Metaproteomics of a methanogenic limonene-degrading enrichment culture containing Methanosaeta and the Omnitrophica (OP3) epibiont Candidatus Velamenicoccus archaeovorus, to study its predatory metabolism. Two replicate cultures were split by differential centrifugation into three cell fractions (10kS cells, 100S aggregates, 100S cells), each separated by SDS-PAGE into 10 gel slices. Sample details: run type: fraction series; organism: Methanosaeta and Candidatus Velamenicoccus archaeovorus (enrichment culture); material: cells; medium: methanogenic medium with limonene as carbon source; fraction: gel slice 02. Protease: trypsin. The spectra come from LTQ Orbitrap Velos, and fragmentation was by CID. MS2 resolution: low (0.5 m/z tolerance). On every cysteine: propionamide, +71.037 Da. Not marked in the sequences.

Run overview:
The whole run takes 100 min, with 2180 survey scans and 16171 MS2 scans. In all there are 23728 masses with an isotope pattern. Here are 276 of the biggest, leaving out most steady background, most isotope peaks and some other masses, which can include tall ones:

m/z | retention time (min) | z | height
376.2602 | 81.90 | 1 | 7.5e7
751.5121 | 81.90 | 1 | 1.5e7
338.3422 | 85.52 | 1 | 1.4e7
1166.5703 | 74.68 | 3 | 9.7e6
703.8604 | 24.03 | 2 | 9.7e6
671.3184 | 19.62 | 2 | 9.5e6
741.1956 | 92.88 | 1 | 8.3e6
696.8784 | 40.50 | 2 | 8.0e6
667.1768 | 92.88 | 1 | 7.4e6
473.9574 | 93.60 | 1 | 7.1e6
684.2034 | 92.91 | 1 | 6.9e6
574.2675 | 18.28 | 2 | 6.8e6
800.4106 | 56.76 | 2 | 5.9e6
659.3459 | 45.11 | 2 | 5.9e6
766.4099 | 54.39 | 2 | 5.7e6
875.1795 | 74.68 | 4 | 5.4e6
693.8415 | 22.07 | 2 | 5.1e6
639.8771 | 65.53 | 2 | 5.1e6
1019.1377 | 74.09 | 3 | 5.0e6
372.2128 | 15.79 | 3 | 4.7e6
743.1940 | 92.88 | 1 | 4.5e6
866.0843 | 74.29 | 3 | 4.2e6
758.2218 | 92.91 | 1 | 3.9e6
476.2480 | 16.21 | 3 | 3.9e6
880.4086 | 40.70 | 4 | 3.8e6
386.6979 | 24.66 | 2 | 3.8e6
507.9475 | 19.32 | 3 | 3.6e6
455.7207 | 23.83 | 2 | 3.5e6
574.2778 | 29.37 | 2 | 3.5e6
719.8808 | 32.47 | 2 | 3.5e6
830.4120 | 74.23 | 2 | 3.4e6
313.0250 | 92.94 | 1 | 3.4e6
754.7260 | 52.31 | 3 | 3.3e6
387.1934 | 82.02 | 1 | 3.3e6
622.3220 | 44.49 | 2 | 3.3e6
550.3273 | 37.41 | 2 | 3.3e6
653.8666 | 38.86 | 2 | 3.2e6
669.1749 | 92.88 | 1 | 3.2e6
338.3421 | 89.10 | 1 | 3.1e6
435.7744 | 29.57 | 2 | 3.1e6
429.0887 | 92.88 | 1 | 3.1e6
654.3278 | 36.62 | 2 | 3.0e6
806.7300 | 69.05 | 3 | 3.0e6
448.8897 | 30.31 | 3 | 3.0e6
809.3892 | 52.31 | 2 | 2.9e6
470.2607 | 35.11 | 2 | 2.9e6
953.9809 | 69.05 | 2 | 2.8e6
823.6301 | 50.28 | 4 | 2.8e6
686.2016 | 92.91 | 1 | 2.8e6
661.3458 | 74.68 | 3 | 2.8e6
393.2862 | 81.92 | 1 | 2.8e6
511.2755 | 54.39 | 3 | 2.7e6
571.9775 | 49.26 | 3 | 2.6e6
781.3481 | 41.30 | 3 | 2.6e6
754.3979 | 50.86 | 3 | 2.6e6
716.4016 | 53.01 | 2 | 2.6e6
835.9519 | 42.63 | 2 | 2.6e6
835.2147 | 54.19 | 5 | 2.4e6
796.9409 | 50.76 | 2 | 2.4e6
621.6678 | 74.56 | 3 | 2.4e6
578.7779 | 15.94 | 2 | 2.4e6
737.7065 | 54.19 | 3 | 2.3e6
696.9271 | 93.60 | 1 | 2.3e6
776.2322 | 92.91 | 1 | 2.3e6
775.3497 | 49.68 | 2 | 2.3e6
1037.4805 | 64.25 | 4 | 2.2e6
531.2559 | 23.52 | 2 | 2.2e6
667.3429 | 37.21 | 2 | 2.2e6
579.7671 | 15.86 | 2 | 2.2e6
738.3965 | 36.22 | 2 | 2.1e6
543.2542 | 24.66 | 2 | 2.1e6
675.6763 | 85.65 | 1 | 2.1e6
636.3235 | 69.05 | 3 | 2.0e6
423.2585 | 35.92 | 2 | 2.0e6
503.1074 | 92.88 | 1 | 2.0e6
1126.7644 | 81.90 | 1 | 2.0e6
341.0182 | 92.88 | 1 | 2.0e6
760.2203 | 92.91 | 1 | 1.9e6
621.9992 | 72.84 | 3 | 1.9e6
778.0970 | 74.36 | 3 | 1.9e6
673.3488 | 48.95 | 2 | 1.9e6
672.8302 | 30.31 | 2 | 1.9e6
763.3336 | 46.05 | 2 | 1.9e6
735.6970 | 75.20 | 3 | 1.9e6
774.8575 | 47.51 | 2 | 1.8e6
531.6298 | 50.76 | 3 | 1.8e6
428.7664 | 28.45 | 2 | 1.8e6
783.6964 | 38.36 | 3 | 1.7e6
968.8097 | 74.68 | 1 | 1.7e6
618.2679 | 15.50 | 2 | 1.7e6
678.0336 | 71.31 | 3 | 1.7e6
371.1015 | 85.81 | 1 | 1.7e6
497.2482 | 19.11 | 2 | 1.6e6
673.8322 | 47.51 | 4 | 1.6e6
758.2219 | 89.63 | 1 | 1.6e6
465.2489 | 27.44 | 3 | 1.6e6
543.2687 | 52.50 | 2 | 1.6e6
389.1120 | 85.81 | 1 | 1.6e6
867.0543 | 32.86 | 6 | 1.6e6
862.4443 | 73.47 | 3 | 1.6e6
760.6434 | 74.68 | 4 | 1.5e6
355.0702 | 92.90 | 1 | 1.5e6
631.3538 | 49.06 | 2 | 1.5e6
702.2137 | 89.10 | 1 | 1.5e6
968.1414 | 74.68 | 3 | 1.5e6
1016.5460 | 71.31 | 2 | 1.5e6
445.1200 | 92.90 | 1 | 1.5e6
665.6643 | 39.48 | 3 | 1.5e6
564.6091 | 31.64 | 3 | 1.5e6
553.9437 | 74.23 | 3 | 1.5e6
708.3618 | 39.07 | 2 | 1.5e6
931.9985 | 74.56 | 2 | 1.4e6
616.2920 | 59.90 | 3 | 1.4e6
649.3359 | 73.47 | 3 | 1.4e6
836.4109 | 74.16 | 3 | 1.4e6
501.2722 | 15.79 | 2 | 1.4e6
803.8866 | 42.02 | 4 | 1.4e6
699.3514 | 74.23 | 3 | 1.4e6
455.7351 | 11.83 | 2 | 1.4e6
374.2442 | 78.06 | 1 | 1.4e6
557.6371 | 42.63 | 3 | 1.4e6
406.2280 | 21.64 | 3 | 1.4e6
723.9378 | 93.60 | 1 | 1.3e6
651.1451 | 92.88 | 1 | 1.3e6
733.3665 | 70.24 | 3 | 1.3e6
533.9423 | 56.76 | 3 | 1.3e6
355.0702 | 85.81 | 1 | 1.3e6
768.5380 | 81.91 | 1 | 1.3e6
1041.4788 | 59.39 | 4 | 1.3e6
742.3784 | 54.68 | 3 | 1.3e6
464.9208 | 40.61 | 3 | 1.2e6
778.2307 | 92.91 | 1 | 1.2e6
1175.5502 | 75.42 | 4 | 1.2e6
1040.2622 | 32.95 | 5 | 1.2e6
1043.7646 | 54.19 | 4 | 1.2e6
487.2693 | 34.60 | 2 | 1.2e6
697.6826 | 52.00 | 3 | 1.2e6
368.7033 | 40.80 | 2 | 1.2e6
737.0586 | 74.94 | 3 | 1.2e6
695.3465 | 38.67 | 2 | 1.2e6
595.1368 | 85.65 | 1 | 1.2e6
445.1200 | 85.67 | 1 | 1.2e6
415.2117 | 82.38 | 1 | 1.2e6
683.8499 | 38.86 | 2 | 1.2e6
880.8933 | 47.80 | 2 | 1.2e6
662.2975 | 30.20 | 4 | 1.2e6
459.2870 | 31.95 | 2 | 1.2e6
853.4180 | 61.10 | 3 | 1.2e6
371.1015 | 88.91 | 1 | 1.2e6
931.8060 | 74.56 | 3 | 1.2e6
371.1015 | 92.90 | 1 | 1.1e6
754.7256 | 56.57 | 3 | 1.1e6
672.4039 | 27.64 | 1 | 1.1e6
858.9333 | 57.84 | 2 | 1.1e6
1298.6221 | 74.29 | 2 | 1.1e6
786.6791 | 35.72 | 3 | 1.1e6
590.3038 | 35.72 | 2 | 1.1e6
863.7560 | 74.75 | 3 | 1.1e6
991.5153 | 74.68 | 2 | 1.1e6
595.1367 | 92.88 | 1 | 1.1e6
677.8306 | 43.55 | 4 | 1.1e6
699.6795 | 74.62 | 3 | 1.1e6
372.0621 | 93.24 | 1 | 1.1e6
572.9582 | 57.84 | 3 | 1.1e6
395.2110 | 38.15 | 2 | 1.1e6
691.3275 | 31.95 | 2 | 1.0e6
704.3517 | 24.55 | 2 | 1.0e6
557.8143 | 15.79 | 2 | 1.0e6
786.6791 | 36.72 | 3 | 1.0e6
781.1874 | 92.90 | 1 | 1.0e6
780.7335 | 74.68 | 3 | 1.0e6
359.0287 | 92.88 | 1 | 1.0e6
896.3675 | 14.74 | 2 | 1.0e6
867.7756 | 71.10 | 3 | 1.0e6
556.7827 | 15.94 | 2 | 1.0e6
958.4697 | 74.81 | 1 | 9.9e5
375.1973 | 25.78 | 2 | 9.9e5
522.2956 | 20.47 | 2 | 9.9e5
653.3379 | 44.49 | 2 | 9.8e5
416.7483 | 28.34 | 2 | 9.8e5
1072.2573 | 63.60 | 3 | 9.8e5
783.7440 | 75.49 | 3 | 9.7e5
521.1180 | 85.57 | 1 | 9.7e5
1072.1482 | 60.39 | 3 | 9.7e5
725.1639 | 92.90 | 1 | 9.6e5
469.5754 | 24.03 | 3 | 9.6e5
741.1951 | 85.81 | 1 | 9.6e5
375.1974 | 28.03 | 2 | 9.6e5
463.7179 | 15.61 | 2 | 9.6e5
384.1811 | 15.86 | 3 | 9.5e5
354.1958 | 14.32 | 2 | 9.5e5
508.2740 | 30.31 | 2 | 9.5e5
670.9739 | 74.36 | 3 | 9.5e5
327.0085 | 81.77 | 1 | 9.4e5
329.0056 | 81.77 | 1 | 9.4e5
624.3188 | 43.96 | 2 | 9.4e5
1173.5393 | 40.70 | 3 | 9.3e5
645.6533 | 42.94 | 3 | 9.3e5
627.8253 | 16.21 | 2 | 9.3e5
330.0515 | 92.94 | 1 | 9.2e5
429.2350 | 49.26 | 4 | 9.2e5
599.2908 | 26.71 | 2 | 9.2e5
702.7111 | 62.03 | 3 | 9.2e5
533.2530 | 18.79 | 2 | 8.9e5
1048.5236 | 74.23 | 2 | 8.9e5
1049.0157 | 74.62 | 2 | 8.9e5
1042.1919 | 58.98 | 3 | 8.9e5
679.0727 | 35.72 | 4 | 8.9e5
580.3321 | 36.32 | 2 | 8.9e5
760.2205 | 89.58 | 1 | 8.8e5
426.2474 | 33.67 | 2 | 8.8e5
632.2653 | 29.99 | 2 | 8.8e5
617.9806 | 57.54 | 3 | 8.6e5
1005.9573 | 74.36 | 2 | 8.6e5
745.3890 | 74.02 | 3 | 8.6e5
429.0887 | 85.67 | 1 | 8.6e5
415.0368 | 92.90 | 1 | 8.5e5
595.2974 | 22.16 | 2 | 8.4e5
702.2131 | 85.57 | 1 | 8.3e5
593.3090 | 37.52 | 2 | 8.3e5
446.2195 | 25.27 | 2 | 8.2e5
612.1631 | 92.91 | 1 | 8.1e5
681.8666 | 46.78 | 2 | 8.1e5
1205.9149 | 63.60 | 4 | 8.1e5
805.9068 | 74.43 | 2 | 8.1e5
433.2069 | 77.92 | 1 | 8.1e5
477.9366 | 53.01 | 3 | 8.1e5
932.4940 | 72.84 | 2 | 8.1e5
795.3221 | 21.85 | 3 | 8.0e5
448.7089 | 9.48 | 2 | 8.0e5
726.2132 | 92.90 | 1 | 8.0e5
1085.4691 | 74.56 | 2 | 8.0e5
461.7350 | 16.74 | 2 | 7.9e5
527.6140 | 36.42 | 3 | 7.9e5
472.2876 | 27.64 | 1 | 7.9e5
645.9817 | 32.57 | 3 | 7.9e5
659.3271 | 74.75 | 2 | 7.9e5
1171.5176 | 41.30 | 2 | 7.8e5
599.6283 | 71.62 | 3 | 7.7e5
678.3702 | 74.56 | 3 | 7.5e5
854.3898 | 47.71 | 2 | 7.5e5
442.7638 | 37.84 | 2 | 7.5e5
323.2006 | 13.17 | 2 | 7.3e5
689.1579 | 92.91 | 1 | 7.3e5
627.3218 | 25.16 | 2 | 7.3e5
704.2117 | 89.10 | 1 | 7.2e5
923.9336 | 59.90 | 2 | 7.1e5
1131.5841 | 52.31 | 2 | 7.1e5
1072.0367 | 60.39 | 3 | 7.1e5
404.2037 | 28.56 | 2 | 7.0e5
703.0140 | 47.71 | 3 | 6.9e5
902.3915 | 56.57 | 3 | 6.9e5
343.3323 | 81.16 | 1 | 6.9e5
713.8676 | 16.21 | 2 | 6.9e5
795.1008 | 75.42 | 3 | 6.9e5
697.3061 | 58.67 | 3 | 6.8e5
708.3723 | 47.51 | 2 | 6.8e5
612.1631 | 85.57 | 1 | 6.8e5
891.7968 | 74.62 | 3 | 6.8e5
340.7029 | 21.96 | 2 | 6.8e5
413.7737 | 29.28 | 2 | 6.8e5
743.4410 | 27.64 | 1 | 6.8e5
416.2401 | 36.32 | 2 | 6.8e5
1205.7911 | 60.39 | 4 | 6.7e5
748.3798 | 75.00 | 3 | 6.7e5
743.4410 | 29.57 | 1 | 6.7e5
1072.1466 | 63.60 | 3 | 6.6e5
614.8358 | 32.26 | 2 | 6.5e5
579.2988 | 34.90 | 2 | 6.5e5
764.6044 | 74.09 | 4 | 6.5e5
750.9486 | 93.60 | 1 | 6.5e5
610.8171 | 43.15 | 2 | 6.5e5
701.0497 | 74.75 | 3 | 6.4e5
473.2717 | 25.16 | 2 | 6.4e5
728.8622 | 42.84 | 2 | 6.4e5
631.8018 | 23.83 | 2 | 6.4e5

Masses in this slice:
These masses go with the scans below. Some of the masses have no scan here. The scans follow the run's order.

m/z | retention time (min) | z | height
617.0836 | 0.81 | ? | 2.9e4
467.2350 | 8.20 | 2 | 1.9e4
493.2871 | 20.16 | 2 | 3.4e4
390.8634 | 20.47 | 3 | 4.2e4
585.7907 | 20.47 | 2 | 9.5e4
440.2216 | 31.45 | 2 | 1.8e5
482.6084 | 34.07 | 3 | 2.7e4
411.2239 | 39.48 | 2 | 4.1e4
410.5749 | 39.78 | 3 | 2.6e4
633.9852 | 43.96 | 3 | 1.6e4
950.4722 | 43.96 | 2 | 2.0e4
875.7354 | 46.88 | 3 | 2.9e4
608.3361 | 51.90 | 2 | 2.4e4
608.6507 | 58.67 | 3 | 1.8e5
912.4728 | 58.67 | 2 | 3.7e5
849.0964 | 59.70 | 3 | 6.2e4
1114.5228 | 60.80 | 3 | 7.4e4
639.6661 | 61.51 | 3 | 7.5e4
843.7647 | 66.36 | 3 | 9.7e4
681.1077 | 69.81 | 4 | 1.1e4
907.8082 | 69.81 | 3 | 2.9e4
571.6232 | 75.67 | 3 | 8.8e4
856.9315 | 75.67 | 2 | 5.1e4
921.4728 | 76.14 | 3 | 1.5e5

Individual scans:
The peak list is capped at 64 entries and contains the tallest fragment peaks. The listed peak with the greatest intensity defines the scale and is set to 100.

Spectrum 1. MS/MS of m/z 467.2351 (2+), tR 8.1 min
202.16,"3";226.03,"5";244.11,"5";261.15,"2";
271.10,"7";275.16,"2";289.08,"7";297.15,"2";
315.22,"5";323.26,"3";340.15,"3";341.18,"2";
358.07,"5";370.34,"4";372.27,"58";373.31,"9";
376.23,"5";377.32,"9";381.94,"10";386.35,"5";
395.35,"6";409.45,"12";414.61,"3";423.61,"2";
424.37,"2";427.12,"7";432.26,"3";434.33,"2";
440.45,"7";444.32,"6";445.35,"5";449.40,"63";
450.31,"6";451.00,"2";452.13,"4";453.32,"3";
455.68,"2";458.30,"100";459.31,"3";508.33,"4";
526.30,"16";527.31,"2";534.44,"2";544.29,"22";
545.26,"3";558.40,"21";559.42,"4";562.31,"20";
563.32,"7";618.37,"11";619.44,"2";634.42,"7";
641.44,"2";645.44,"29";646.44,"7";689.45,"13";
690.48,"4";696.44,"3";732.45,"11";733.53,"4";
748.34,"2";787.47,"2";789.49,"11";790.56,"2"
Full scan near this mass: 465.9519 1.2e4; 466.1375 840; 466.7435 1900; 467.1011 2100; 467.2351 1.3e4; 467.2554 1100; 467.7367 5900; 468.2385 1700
Top candidate: SGGSSSVPGAK
Conf.: 99%
Not ruled out: none in contention
Fragment assignments:
202.16,b3
261.15,a4
275.16,y3
289.08,b4
372.27,y4
373.31,y4+i
376.23,b5
458.30,precursor-H2O(2+)
544.29,b7-H2O
545.26,b7-H2O+i
558.40,y6
559.42,y6+i
562.31,b7
563.32,b7+i
641.44,b8-H2O
645.44,y7
646.44,y7+i
732.45,y8
733.53,y8+i
787.47,b10
789.49,y9
790.56,y9+i

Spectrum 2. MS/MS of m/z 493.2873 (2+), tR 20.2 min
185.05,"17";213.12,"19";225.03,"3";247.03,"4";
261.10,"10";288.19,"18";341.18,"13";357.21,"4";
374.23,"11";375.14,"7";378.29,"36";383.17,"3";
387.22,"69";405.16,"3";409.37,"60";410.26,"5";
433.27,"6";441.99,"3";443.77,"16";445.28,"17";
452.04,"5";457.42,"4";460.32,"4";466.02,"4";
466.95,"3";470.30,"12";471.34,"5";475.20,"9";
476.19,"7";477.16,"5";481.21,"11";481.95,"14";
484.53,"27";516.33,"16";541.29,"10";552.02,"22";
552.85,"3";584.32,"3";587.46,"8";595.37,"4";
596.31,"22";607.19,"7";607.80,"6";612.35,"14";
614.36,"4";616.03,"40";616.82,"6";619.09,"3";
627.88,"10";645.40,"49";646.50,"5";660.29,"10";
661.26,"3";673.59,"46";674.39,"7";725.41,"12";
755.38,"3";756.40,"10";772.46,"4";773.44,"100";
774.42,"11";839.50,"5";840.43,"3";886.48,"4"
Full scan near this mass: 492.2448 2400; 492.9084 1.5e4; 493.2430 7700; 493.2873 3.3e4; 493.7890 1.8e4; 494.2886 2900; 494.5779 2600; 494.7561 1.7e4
Top candidate: VLQEAAINK
Conf.: 99%
Not ruled out: none in contention
Fragment assignments:
185.05,a2
213.12,b2
261.10,y2
341.18,b3
357.21,y3-NH3
374.23,y3
378.29,y7-H2O(2+)
387.22,y7(2+)
443.77,y8(2+)
445.28,y4
470.30,b4
471.34,b4+i
484.53,precursor-H2O(2+)
516.33,y5
541.29,b5
584.32,a6
595.37,b6-NH3
612.35,b6
645.40,y6
646.50,y6+i
725.41,b7
755.38,y7-H2O
756.40,y7-NH3
773.44,y7
774.42,y7+i
839.50,b8
840.43,b8+i
886.48,y8

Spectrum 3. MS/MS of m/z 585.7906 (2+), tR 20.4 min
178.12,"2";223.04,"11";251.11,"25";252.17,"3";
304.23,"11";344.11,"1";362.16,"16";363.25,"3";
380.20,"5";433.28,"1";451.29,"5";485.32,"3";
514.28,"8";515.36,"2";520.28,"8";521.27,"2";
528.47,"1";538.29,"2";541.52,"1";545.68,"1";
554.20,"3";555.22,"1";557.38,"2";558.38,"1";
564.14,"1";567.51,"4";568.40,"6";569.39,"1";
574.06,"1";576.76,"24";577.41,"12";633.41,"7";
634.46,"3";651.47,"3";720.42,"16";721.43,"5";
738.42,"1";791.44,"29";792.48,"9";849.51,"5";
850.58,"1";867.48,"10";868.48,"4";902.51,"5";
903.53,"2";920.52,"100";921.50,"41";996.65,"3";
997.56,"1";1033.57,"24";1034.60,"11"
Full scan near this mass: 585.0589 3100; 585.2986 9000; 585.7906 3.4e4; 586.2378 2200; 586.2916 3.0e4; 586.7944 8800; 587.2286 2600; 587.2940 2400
Top candidate: HLEASLSEER
Conf.: 99%
Not ruled out: none in contention
Fragment assignments:
251.11,b2
304.23,y2
362.16,b3-H2O
380.20,b3
451.29,b4
520.28,y4
521.27,y4+i
538.29,b5
576.76,precursor-H2O(2+)
651.47,b6
720.42,y6
738.42,b7
791.44,y7
792.48,y7+i
849.51,b8-H2O
850.58,b8-H2O+i
867.48,b8
868.48,b8+i
902.51,y8-H2O
920.52,y8
921.50,y8+i
996.65,b9
997.56,b9+i
1033.57,y9
1034.60,y9+i

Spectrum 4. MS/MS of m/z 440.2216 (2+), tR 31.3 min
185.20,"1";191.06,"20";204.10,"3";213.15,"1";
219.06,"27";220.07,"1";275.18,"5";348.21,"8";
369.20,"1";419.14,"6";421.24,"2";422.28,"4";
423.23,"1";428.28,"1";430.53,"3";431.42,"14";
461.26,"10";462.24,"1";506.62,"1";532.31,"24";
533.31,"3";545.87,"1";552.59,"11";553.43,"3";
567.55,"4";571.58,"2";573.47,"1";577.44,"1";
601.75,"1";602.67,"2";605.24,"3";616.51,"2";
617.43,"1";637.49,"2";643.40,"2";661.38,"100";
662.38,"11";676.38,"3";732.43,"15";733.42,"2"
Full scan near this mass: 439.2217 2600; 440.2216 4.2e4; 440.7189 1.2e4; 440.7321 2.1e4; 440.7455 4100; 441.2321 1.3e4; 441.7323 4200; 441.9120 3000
Top candidate: FAEAWAGK
Conf.: 99%
Not ruled out: none in contention
Fragment assignments:
191.06,a2
204.10,y2
219.06,b2
275.18,y3
348.21,b3
419.14,b4
431.42,precursor-H2O(2+)
461.26,y4
462.24,y4+i
532.31,y5
533.31,y5+i
605.24,b5
643.40,y6-H2O
661.38,y6
662.38,y6+i
676.38,b6
732.43,y7

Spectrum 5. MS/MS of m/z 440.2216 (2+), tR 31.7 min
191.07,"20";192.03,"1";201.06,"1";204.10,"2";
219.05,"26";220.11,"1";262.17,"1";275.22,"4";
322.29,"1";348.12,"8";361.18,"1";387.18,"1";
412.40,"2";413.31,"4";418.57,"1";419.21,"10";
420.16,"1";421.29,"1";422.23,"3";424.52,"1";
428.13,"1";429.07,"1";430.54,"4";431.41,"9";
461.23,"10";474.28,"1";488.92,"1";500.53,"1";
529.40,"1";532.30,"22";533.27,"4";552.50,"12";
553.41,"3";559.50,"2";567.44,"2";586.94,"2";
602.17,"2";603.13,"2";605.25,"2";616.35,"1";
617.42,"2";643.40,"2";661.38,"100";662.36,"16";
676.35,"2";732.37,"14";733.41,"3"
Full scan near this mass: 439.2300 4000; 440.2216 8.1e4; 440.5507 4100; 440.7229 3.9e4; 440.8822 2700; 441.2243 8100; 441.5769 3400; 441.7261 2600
The same precursor as scan 4 and at about the same time. Shared peaks include scan 4's b5, b6, y2, y3, y4, y5, y6 and y7.
Top candidate: FAEAWAGK
Conf.: 99%
Not ruled out: none in contention
Fragment assignments:
191.07,a2
204.10,y2
219.05,b2
275.22,y3
348.12,b3
419.21,b4
420.16,b4+i
431.41,precursor-H2O(2+)
461.23,y4
532.30,y5
533.27,y5+i
605.25,b5
661.38,y6
662.36,y6+i
676.35,b6
732.37,y7

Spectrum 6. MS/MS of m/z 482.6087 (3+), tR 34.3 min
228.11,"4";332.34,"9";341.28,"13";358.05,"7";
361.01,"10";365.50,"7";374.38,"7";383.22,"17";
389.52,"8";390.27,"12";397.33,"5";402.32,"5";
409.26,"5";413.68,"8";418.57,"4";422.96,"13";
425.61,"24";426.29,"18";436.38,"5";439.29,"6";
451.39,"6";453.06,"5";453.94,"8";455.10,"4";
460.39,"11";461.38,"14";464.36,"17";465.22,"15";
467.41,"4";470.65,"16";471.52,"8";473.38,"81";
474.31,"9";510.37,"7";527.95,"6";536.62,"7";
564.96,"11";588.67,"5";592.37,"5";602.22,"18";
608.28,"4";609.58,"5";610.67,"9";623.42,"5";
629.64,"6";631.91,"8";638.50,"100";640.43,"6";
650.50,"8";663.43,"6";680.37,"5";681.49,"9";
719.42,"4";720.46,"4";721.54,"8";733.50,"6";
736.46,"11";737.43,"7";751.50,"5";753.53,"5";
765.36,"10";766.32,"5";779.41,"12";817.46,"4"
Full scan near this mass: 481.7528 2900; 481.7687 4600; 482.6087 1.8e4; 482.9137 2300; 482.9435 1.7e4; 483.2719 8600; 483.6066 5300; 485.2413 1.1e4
Top candidate: GLSRPVAYDIVQK
Conf.: 98%
Not ruled out: none in contention
Fragment assignments:
332.34,b7-H2O(2+)
341.28,b7(2+)
383.22,y6(2+)
422.96,b8(2+)
426.29,y11(3+)
602.22,y5
638.50,y11(2+)
650.50,b12(2+)
681.49,b7
765.36,y6
766.32,y6+i

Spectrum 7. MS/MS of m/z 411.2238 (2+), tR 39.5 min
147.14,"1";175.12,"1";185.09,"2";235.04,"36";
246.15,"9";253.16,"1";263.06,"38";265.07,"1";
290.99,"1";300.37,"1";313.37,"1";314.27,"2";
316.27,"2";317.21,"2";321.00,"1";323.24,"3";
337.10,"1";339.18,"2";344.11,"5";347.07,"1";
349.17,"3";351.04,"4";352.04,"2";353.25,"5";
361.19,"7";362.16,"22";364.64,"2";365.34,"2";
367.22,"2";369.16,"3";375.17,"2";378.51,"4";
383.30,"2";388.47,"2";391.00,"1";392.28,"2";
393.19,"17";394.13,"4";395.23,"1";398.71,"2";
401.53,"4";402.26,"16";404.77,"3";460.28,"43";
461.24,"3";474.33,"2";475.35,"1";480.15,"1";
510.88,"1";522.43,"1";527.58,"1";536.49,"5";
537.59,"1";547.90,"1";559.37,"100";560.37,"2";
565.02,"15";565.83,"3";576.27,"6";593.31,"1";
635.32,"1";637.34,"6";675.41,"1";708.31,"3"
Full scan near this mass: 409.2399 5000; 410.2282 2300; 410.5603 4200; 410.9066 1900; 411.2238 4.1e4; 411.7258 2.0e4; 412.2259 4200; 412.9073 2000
Top candidate: DFVVDVK
Conf.: 99%
Not ruled out: none in contention
Fragment assignments:
235.04,a2
246.15,y2
263.06,b2
361.19,y3
362.16,b3
402.26,precursor-H2O(2+)
460.28,y4
461.24,b4
559.37,y5
560.37,y5+i
576.27,b5

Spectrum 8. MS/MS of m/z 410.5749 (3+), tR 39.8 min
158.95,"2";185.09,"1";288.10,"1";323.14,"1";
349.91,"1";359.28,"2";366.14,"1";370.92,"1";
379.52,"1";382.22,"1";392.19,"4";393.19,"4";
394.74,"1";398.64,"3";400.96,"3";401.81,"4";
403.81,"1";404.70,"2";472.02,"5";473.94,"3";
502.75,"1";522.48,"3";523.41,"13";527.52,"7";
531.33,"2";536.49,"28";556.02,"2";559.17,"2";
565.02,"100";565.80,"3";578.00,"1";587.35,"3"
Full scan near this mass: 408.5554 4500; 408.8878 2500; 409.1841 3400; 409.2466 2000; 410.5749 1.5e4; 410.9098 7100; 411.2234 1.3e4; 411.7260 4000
Top candidate: TGENLKDILVK
Conf.: 99%
Not ruled out: none in contention
Fragment assignments:
404.70,precursor-H2O(3+)
536.49,y9(2+)
565.02,y10(2+)
587.35,y5

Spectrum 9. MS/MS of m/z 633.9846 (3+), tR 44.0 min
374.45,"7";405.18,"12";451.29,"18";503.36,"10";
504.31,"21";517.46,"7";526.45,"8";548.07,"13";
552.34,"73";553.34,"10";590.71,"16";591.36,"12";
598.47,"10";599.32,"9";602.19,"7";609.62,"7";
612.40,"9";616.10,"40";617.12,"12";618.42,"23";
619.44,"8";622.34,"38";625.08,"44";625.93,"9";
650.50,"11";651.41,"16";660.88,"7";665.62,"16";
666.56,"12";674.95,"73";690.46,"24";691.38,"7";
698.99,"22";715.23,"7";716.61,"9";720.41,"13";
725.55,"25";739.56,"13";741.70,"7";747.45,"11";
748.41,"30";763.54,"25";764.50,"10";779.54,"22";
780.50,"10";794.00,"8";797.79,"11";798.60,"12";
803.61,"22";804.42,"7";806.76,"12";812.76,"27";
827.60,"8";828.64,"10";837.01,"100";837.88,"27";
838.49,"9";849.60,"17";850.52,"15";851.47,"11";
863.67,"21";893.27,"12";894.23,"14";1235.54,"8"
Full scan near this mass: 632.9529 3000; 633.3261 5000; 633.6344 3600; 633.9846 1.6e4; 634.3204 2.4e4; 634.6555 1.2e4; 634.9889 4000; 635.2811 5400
Top candidate: LYQVSEEGSQNITYIR
Conf.: 99%
Not ruled out: none in contention
Fragment assignments:
405.18,b3
451.29,y3
504.31,b4
517.46,y9-H2O(2+)
526.45,y9(2+)
552.34,y4
553.34,y4+i
591.36,b5
618.42,b11(2+)
674.95,b12(2+)
698.99,y12(2+)
716.61,b13-H2O(2+)
720.41,b6
725.55,b13(2+)
748.41,y13(2+)
779.54,y6
780.50,y6+i
803.61,y14-H2O(2+)
812.76,y14(2+)
849.60,b7
863.67,b15(2+)
894.23,y15(2+)
1235.54,b11

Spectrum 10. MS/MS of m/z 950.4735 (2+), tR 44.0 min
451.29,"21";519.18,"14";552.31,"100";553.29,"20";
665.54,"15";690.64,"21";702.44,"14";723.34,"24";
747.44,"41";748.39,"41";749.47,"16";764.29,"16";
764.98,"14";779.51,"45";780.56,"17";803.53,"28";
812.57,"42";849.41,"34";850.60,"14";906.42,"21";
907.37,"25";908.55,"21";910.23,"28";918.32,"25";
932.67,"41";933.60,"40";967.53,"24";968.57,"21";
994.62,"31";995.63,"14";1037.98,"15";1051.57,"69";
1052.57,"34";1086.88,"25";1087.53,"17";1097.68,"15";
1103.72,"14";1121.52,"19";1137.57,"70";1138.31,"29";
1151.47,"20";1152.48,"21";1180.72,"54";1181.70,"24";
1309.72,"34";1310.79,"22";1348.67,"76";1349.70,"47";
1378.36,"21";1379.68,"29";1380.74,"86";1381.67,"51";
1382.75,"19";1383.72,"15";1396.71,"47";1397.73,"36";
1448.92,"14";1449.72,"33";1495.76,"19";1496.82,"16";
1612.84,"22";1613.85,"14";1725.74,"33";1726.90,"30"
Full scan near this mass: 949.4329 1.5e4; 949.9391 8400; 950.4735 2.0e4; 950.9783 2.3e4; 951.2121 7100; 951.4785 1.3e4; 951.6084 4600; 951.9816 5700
The same neutral mass as scan 9, in a different charge state and at about the same time. Shared peaks include scan 9's b7, y3, y4, y6, y13(2+) and y14(2+).
Top candidate: LYQVSEEGSQNITYIR
Conf.: 99%
Not ruled out: none in contention
Fragment assignments:
451.29,y3
552.31,y4
553.29,y4+i
665.54,y5
702.44,b6-H2O
748.39,y13(2+)
779.51,y6
780.56,y6+i
803.53,y14-H2O(2+)
812.57,y14(2+)
849.41,b7
850.60,b7+i
906.42,b8
994.62,y8
995.63,y8+i
1051.57,y9
1052.57,y9+i
1121.52,b10
1180.72,y10
1181.70,y10+i
1309.72,y11
1310.79,y11+i
1348.67,b12
1349.70,b12+i
1379.68,y12-NH3
1396.71,y12
1397.73,y12+i
1449.72,b13
1495.76,y13
1496.82,y13+i
1612.84,b14
1613.85,b14+i
1725.74,b15
1726.90,b15+i

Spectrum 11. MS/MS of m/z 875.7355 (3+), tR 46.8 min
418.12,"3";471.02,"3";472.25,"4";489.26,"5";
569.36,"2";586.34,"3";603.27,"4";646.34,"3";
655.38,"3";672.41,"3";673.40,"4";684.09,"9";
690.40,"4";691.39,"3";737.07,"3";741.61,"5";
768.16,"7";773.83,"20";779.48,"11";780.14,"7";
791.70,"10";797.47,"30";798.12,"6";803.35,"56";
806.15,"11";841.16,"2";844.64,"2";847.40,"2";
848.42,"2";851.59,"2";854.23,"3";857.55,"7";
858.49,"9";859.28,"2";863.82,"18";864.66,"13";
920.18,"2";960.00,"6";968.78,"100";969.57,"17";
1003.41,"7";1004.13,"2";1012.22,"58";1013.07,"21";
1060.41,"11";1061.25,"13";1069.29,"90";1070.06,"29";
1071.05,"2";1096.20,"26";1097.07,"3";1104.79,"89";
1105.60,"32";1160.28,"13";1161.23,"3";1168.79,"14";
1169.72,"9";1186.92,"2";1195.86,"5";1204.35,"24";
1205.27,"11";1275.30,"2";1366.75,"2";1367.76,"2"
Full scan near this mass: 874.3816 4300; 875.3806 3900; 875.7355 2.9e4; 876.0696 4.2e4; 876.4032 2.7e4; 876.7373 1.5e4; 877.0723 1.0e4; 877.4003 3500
Top candidate: SMAQANSPLDEDGTFQEKDVICR
Conf.: 99%
Not ruled out: none in contention
Fragment assignments:
418.12,b4
472.25,b5-NH3
489.26,b5
603.27,b6
655.38,y10(2+)
684.09,y11(2+)
690.40,b7
741.61,y12(2+)
779.48,y20(3+)
803.35,y21(3+)
806.15,y13(2+)
863.82,y14(2+)
920.18,y15(2+)
968.78,y16(2+)
1012.22,y17(2+)
1060.41,y18-H2O(2+) or y18-NH3(2+)
1069.29,y18(2+)
1104.79,y19(2+)
1168.79,y20(2+)
1204.35,y21(2+)
1366.75,y11

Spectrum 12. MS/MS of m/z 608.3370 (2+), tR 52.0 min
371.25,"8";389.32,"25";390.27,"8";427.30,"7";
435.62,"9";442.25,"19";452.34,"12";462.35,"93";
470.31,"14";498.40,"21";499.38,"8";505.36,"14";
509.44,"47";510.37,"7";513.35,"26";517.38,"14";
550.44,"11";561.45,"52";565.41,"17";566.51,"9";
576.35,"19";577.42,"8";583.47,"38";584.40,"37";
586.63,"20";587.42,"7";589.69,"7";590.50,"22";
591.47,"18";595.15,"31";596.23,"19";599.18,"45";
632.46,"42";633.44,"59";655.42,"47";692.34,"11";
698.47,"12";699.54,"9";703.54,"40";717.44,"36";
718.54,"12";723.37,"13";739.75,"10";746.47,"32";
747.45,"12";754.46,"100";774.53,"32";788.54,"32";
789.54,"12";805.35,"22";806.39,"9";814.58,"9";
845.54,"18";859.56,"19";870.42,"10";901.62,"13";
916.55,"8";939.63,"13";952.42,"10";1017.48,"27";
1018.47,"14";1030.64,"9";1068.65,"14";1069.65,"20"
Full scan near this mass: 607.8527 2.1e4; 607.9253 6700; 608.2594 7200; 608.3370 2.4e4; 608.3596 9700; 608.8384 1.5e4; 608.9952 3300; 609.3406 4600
Top candidate: DIAAAAAAVPAFK
Conf.: 99%
Not ruled out: none in contention
Fragment assignments:
371.25,b4
442.25,b5
462.35,y4
513.35,b6
561.45,y5
599.18,precursor-H2O(2+)
632.46,y6
655.42,b8
703.54,y7
754.46,b9
774.53,y8
845.54,y9
916.55,y10
1069.65,b12

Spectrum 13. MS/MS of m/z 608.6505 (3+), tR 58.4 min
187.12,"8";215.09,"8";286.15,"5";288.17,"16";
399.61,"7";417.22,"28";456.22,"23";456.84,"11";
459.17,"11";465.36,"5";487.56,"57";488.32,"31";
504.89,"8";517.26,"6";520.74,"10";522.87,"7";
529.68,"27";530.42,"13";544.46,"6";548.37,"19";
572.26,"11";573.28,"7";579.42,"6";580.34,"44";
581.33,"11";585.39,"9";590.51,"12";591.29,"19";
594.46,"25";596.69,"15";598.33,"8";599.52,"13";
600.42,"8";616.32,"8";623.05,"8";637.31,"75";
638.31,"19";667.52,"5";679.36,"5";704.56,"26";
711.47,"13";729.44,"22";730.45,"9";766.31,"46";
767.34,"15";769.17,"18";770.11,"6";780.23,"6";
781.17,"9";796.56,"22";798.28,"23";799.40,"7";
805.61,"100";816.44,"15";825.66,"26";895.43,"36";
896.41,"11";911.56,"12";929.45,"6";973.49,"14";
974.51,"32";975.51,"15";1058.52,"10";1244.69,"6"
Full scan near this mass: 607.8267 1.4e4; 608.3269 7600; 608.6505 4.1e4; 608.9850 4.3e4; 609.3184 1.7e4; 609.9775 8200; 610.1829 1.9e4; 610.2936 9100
Top candidate: TIASGSVLSLEEGYELR
Conf.: 99%
Not ruled out: none in contention
Fragment assignments:
187.12,a2
215.09,b2
286.15,b3
288.17,y2
417.22,y3
456.22,b10-H2O(2+)
465.36,b10(2+)
504.89,y8(2+)
517.26,b6
520.74,b11-H2O(2+)
529.68,b11(2+)
548.37,y9(2+)
580.34,y4
581.33,y4+i
585.39,b12-H2O(2+)
594.46,b12(2+)
598.33,b7-H2O
616.32,b7
623.05,b13(2+)
637.31,y5
638.31,y5+i
704.56,b14(2+)
729.44,b8
730.45,b8+i
766.31,y6
767.34,y6+i
769.17,b15(2+)
796.56,y15-H2O(2+)
805.61,y15(2+)
816.44,b9
825.66,b16(2+)
895.43,y7
896.41,y7+i
911.56,b10-H2O
929.45,b10
1058.52,b11
1244.69,b13

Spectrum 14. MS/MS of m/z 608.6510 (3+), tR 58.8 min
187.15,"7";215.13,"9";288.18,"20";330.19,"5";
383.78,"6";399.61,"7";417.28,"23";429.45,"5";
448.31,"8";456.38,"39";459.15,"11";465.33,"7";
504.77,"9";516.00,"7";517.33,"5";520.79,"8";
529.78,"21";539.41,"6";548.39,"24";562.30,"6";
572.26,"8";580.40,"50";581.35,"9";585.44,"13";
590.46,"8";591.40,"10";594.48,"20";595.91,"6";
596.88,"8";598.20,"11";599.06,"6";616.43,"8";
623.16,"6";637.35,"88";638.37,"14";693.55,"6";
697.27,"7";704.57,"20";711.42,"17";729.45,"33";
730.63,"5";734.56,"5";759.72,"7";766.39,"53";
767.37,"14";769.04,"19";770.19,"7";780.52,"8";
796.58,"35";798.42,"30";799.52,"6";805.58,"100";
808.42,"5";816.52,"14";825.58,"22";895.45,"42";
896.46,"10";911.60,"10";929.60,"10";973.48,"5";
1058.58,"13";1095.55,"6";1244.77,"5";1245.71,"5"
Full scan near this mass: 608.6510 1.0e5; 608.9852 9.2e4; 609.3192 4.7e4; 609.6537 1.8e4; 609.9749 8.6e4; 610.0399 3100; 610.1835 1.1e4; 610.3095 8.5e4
Same precursor as scan 13 and at about the same time. Recurring here: that scan's y3, y4, y5, y6, y7, y8(2+), y9(2+) and y15(2+).
Top candidate: TIASGSVLSLEEGYELR
Conf.: 99%
Not ruled out: none in contention
Fragment assignments:
187.15,a2
215.13,b2
288.18,y2
383.78,y6(2+)
417.28,y3
448.31,y7(2+)
456.38,b10-H2O(2+)
465.33,b10(2+)
504.77,y8(2+)
517.33,b6
520.79,b11-H2O(2+)
529.78,b11(2+)
539.41,y9-H2O(2+)
548.39,y9(2+)
562.30,y4-H2O
580.40,y4
581.35,y4+i
585.44,b12-H2O(2+)
594.48,b12(2+)
595.91,y10-H2O(2+)
616.43,b7
637.35,y5
638.37,y5+i
704.57,b14(2+)
711.42,b8-H2O
729.45,b8
730.63,b8+i
766.39,y6
767.37,y6+i
769.04,b15(2+)
796.58,y15-H2O(2+)
798.42,b9-H2O
799.52,b9-H2O+i
805.58,y15(2+)
816.52,b9
825.58,b16(2+)
895.45,y7
896.46,y7+i
911.60,b10-H2O
929.60,b10
1058.58,b11
1095.55,y9
1244.77,b13
1245.71,b13+i

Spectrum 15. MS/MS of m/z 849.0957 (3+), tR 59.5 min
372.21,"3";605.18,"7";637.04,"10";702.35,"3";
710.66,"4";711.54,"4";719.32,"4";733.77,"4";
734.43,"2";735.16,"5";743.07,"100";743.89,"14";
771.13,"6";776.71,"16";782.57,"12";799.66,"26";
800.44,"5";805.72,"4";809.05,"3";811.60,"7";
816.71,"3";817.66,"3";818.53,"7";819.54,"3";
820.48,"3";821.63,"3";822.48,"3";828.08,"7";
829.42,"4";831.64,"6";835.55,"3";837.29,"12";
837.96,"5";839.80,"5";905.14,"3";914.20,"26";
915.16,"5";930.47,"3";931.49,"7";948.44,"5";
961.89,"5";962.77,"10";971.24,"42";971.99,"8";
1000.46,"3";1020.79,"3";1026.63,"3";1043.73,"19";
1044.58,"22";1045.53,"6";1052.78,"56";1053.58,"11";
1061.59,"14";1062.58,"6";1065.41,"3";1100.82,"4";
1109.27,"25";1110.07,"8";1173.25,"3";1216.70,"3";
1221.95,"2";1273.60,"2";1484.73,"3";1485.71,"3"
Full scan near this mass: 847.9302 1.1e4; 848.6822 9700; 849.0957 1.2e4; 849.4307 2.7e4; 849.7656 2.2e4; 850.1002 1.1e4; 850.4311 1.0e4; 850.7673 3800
Top candidate: ISQLYNTQIPDGM(+15.99)HIFGELPAGK
Conf.: 99%
Not ruled out: none in contention
Fragment assignments:
372.21,y4
605.18,b5
637.04,y12(2+)
719.32,b6
743.07,y14(2+)
782.57,y21(3+)
799.66,y15(2+)
818.53,y8
819.54,y8+i
914.20,y17(2+)
930.47,b8-H2O
948.44,b8
971.24,y18(2+)
1043.73,y19-H2O(2+) or b9-H2O
1044.58,b9-NH3
1045.53,b9-NH3+i
1052.78,y19(2+)
1061.59,b9
1062.58,b9+i
1109.27,y20(2+)
1173.25,y21(2+)
1216.70,y22(2+)
1273.60,b11
1484.73,y14
1485.71,y14+i

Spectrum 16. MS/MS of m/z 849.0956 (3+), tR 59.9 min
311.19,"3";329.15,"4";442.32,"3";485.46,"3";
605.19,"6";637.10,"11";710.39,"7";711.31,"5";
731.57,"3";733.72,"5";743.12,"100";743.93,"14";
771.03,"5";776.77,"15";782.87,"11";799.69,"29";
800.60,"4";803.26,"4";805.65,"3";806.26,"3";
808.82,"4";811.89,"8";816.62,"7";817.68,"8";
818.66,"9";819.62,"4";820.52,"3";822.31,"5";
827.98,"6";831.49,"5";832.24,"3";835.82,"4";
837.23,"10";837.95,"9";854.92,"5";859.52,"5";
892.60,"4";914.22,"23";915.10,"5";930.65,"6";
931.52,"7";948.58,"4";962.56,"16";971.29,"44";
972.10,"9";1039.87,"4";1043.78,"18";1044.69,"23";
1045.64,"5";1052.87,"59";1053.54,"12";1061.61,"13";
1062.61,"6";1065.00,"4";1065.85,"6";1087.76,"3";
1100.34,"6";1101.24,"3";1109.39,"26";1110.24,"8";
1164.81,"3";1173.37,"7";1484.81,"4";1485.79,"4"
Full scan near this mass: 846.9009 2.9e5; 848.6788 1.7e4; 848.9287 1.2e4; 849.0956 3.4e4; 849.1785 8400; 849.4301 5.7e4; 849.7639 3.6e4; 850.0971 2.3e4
The same precursor as scan 15 and at about the same time. Recurring here: scan 15's y14(2+), y15(2+), y17(2+), y18(2+), y19(2+), y20(2+), y21(2+) and y21(3+).
Top candidate: ISQLYNTQIPDGM(+15.99)HIFGELPAGK
Conf.: 99%
Not ruled out: none in contention
Fragment assignments:
311.19,b3-H2O
329.15,b3
442.32,b4
485.46,y5
605.19,b5
637.10,y12(2+)
743.12,y14(2+)
776.77,y21-H2O(3+) or y21-NH3(3+)
782.87,y21(3+)
799.69,y15(2+)
818.66,y8
819.62,y8+i
914.22,y17(2+)
948.58,b8
971.29,y18(2+)
1043.78,y19-H2O(2+) or b9-H2O
1052.87,y19(2+)
1061.61,b9
1062.61,b9+i
1087.76,b19(2+)
1109.39,y20(2+)
1173.37,y21(2+)
1484.81,y14

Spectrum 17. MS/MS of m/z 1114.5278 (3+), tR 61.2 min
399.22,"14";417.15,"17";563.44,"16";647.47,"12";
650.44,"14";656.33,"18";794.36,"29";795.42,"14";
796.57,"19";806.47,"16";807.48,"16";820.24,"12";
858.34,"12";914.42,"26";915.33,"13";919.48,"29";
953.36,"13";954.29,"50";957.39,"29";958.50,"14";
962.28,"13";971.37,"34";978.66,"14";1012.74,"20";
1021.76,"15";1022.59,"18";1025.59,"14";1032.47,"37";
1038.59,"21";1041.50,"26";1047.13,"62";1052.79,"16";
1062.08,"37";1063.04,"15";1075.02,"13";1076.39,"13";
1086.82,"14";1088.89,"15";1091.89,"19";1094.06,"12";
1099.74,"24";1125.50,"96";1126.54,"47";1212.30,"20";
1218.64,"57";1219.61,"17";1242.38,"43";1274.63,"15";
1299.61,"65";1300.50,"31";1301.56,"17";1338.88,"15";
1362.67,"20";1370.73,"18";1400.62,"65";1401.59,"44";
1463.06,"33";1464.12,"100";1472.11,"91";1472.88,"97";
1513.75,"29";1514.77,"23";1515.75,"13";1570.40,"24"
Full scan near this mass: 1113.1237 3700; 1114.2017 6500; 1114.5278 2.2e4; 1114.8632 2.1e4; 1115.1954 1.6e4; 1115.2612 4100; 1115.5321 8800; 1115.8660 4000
Top candidate: IKQDAEAYLGEPVNEAVITCPAYFDDNQR with an M+1 precursor
Conf.: 40%
Not ruled out: IKQDAEAYLGEPVN(+0.98)EAVITCPAYFDDNQR (prob. 35%)
A deamidated peptide is hard to tell from a heavier isotope of the unmodified one.
Fragment assignments under the best match:
399.22,y3-H2O
417.15,y3
563.44,y9(2+)
650.44,y10(2+)
794.36,y6
795.42,y6+i
914.42,b17(2+)
919.48,b8
957.39,y7
958.50,y7+i
971.37,b18(2+)
1012.74,b19-H2O(2+)
1021.76,b19(2+)
1032.47,b9
1062.08,y18(2+)
1099.74,b20-H2O(2+)
1125.50,y9
1218.64,b11
1219.61,b11+i
1274.63,b23(2+)
1299.61,y10
1300.50,y10+i
1338.88,b24-H2O(2+)
1400.62,y11
1401.59,y11+i
1463.06,b26(2+)
1513.75,y12
1514.77,y12+i

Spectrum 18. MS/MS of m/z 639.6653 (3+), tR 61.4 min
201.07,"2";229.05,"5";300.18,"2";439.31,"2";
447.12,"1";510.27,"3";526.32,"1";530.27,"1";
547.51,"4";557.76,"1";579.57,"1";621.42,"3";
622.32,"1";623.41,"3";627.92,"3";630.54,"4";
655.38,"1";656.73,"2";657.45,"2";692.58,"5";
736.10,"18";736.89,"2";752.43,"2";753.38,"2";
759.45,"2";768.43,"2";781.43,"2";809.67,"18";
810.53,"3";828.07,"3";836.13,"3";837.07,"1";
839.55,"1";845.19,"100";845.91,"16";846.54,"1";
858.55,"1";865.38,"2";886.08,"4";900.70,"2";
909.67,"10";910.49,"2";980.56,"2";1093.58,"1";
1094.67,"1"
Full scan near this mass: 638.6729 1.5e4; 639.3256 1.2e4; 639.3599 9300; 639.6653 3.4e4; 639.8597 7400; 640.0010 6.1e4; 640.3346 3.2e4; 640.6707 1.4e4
Top candidate: VEAFSAAFHVVEQNIQK
Conf.: 99%
Not ruled out: none in contention
Fragment assignments:
229.05,b2
621.42,y10(2+)
630.54,y5
692.58,y12(2+)
736.10,y13(2+)
759.45,y6
809.67,y14(2+)
836.13,y15-H2O(2+)
845.19,y15(2+)
886.08,b16(2+)
909.67,y16(2+)

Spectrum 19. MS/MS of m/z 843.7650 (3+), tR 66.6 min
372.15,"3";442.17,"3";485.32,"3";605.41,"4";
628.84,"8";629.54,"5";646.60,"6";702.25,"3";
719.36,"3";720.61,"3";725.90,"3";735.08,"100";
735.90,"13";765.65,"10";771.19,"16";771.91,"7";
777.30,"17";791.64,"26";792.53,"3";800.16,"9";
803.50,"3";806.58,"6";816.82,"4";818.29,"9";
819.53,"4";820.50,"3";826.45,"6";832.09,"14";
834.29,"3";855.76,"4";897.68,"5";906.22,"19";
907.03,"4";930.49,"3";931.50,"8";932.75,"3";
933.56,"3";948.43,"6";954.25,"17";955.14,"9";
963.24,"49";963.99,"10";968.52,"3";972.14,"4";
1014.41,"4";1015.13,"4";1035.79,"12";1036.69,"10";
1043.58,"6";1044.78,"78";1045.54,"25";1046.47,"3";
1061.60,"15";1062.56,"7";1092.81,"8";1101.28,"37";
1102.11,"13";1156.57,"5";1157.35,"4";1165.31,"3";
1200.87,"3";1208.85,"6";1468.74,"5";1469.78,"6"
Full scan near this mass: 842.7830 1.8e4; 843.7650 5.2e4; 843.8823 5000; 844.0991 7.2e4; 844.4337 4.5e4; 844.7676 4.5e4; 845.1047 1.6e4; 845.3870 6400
Compared with scan 16, this peptide measures about 15.99 Da lighter. The peaks in common include scan 16's b4, b5, b8, b9, y5 and y8. Shifted by that mass, divided by the ion's charge: that scan's y12(2+) to 628.84, y14 to 1468.74, y14(2+) to 735.08, y15(2+) to 791.64, y17(2+) to 906.22.
Top candidate: ISQLYNTQIPDGMHIFGELPAGK
Conf.: 99%
Not ruled out: none in contention
Fragment assignments:
372.15,y4
442.17,b4
485.32,y5
605.41,b5
628.84,y12(2+)
702.25,b6-NH3
719.36,b6
735.08,y14(2+)
771.19,y21-H2O(3+)
777.30,y21(3+)
791.64,y15(2+)
800.16,b14(2+)
818.29,y8
906.22,y17(2+)
931.50,y9
948.43,b8
963.24,y18(2+)
1043.58,b9-H2O
1044.78,y19(2+)
1061.60,b9
1062.56,b9+i
1101.28,y20(2+)
1165.31,y21(2+)
1208.85,y22(2+)
1468.74,y14

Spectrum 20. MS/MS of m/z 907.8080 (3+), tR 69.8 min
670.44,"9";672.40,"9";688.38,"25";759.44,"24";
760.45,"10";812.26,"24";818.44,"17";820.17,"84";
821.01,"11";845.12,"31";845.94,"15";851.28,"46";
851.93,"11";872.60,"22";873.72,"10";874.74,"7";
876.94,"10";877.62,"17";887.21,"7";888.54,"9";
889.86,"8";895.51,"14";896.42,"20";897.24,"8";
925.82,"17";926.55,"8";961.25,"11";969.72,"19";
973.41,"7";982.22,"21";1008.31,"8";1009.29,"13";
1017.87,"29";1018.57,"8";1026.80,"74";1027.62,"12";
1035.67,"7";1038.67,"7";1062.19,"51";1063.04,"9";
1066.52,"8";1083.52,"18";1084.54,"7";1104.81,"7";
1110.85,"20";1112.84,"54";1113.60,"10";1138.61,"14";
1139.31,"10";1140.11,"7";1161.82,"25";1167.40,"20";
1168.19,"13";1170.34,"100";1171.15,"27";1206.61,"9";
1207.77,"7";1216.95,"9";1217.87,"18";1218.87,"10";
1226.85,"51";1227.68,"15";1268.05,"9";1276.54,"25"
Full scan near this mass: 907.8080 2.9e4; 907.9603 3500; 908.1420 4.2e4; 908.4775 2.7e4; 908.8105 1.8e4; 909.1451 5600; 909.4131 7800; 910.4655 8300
Top candidate: AVVIDTANQGNPVVHGNYLAWLDVR
Conf.: 99%
Not ruled out: none in contention
Fragment assignments:
670.44,b7
672.40,y11(2+)
688.38,y5
759.44,y6
760.45,y6+i
820.17,y14(2+)
851.28,y23(3+)
872.60,y7
873.72,y7+i
876.94,y15(2+)
895.51,b9-NH3
969.72,y17(2+)
982.22,b19(2+)
1018.57,y8-NH3
1026.80,y18(2+)
1035.67,y8
1062.19,y19(2+)
1066.52,b11-NH3
1083.52,b11
1084.54,b11+i
1110.85,b21(2+)
1112.84,y20(2+)
1167.40,b22(2+)
1170.34,y21(2+)
1206.61,y10
1207.77,y10+i
1226.85,y22(2+)

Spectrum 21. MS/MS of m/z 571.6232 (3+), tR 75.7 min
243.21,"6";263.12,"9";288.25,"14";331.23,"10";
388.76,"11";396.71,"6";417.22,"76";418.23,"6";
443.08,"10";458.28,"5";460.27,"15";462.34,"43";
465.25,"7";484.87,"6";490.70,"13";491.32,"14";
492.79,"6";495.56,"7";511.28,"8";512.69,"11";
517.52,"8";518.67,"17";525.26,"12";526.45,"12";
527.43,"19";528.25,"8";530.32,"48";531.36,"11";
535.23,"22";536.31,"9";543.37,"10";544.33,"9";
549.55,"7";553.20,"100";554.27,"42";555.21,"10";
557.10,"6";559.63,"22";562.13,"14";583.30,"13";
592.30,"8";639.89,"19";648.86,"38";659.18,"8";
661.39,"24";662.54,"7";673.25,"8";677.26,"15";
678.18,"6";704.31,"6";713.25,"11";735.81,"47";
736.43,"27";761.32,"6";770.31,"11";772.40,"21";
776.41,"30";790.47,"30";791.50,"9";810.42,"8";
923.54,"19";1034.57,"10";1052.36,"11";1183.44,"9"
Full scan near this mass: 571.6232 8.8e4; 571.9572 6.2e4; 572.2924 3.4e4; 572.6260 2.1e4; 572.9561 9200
Top candidate: ELPSSYIFDMLELR
Conf.: 99%
Not ruled out: none in contention
Fragment assignments:
243.21,b2
288.25,y2
331.23,y5(2+)
388.76,y6(2+)
417.22,y3
418.23,y3+i
460.27,b8-H2O(2+)
462.34,y7(2+)
518.67,y8(2+)
530.32,y4
531.36,y4+i
583.30,b10-H2O(2+)
592.30,b10(2+)
639.89,b11-H2O(2+)
648.86,b11(2+)
661.39,y5
662.54,y5+i
677.26,b6
678.18,b6+i
704.31,b12-H2O(2+)
713.25,b12(2+)
735.81,y12(2+)
772.40,b7-H2O
776.41,y6
790.47,b7
791.50,b7+i
923.54,y7
1052.36,b9
1183.44,b10

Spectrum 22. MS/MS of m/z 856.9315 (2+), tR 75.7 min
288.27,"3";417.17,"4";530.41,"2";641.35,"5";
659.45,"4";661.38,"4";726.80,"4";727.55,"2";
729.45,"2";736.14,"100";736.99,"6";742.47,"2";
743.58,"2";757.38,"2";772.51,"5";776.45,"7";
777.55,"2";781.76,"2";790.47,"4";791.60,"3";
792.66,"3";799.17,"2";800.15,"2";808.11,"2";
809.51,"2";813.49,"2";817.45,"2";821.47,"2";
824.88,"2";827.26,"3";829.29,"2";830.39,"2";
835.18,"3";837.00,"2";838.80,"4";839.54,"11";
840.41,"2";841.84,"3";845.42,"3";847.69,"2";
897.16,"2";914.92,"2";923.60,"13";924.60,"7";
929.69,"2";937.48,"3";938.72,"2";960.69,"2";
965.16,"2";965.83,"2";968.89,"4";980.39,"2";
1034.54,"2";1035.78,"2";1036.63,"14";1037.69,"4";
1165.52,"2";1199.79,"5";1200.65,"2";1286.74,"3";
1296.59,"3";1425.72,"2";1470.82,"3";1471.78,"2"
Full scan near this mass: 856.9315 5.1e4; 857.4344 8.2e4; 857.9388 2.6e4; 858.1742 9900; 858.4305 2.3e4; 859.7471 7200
Same neutral mass as scan 21, in a different charge state and at about the same time. Recurring here: scan 21's b7, y2, y3, y4, y5, y6, y7 and y12(2+).
Top candidate: ELPSSYIFDMLELR
Conf.: 99%
Not ruled out: none in contention
Fragment assignments:
288.27,y2
417.17,y3
530.41,y4
659.45,b6-H2O
661.38,y5
736.14,y12(2+)
772.51,b7-H2O
776.45,y6
777.55,y6+i
790.47,b7
923.60,y7
924.60,y7+i
937.48,b8
1034.54,b9-H2O
1036.63,y8
1037.69,y8+i
1199.79,y9
1200.65,y9+i
1286.74,y10
1296.59,b11
1425.72,b12
1470.82,y12
1471.78,y12+i

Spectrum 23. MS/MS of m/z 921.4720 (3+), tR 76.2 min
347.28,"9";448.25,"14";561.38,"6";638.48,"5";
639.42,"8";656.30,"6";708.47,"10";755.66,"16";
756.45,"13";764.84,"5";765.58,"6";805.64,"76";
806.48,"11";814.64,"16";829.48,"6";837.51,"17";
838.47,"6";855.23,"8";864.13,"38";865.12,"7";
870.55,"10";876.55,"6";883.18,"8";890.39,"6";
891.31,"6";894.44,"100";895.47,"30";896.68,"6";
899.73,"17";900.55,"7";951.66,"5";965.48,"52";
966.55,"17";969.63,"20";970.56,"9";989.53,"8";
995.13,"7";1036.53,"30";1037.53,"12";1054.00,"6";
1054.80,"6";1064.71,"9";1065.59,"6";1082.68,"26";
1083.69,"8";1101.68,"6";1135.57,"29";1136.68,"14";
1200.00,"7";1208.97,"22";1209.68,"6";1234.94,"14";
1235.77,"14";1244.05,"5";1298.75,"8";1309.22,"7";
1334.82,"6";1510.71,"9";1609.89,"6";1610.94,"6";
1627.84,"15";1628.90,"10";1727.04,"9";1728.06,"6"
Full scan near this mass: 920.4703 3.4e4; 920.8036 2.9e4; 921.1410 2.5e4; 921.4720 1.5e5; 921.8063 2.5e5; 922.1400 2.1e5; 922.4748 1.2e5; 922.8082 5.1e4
Top candidate: VTLDNIVDVITDETVVAAGEM(+15.99)ITAEK
Conf.: 99%
Not ruled out: none in contention
Fragment assignments:
347.28,y3
448.25,y4
561.38,y5
638.48,b6-H2O
639.42,b6-NH3
656.30,b6
708.47,y6
764.84,b14(2+)
805.64,b15-H2O(2+)
814.64,b15(2+)
837.51,y7
838.47,y7+i
855.23,b16-H2O(2+)
864.13,b16(2+)
870.55,b8
876.55,y8-H2O
894.44,y8
895.47,y8+i
899.73,b17(2+)
951.66,b9-H2O
965.48,y9
966.55,y9+i
969.63,b9
970.56,b9+i
1036.53,y10
1037.53,y10+i
1054.00,y20(2+)
1064.71,b10-H2O
1082.68,b10
1083.69,b10+i
1135.57,y11
1136.68,y11+i
1208.97,b23(2+)
1298.75,b12
1510.71,b14-H2O
1609.89,b15-H2O
1610.94,b15-H2O+i
1627.84,b15
1628.90,b15+i
1727.04,b16
1728.06,b16+i

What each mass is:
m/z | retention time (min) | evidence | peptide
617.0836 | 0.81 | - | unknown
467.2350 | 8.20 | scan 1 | SGGSSSVPGAK
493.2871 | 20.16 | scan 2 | VLQEAAINK
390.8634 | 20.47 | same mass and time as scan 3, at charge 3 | HLEASLSEER
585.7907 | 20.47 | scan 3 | HLEASLSEER
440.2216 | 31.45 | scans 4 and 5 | FAEAWAGK
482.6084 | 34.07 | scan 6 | GLSRPVAYDIVQK
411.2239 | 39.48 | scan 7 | DFVVDVK
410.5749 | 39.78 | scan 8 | TGENLKDILVK
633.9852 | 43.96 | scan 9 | LYQVSEEGSQNITYIR
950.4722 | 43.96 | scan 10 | LYQVSEEGSQNITYIR
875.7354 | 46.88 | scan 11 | SMAQANSPLDEDGTFQEKDVICR
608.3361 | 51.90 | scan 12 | DIAAAAAAVPAFK
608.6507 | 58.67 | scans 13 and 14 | TIASGSVLSLEEGYELR
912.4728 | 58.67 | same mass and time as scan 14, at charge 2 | TIASGSVLSLEEGYELR
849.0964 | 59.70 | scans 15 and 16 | ISQLYNTQIPDGM(+15.99)HIFGELPAGK
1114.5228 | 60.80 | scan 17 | IKQDAEAYLGEPVNEAVITCPAYFDDNQR with an M+1 precursor (only a guess)
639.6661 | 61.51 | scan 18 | VEAFSAAFHVVEQNIQK
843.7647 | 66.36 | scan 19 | ISQLYNTQIPDGMHIFGELPAGK
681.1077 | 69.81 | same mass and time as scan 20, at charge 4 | AVVIDTANQGNPVVHGNYLAWLDVR
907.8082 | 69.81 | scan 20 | AVVIDTANQGNPVVHGNYLAWLDVR
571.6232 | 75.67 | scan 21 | ELPSSYIFDMLELR
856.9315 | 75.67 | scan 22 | ELPSSYIFDMLELR
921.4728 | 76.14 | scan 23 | VTLDNIVDVITDETVVAAGEM(+15.99)ITAEK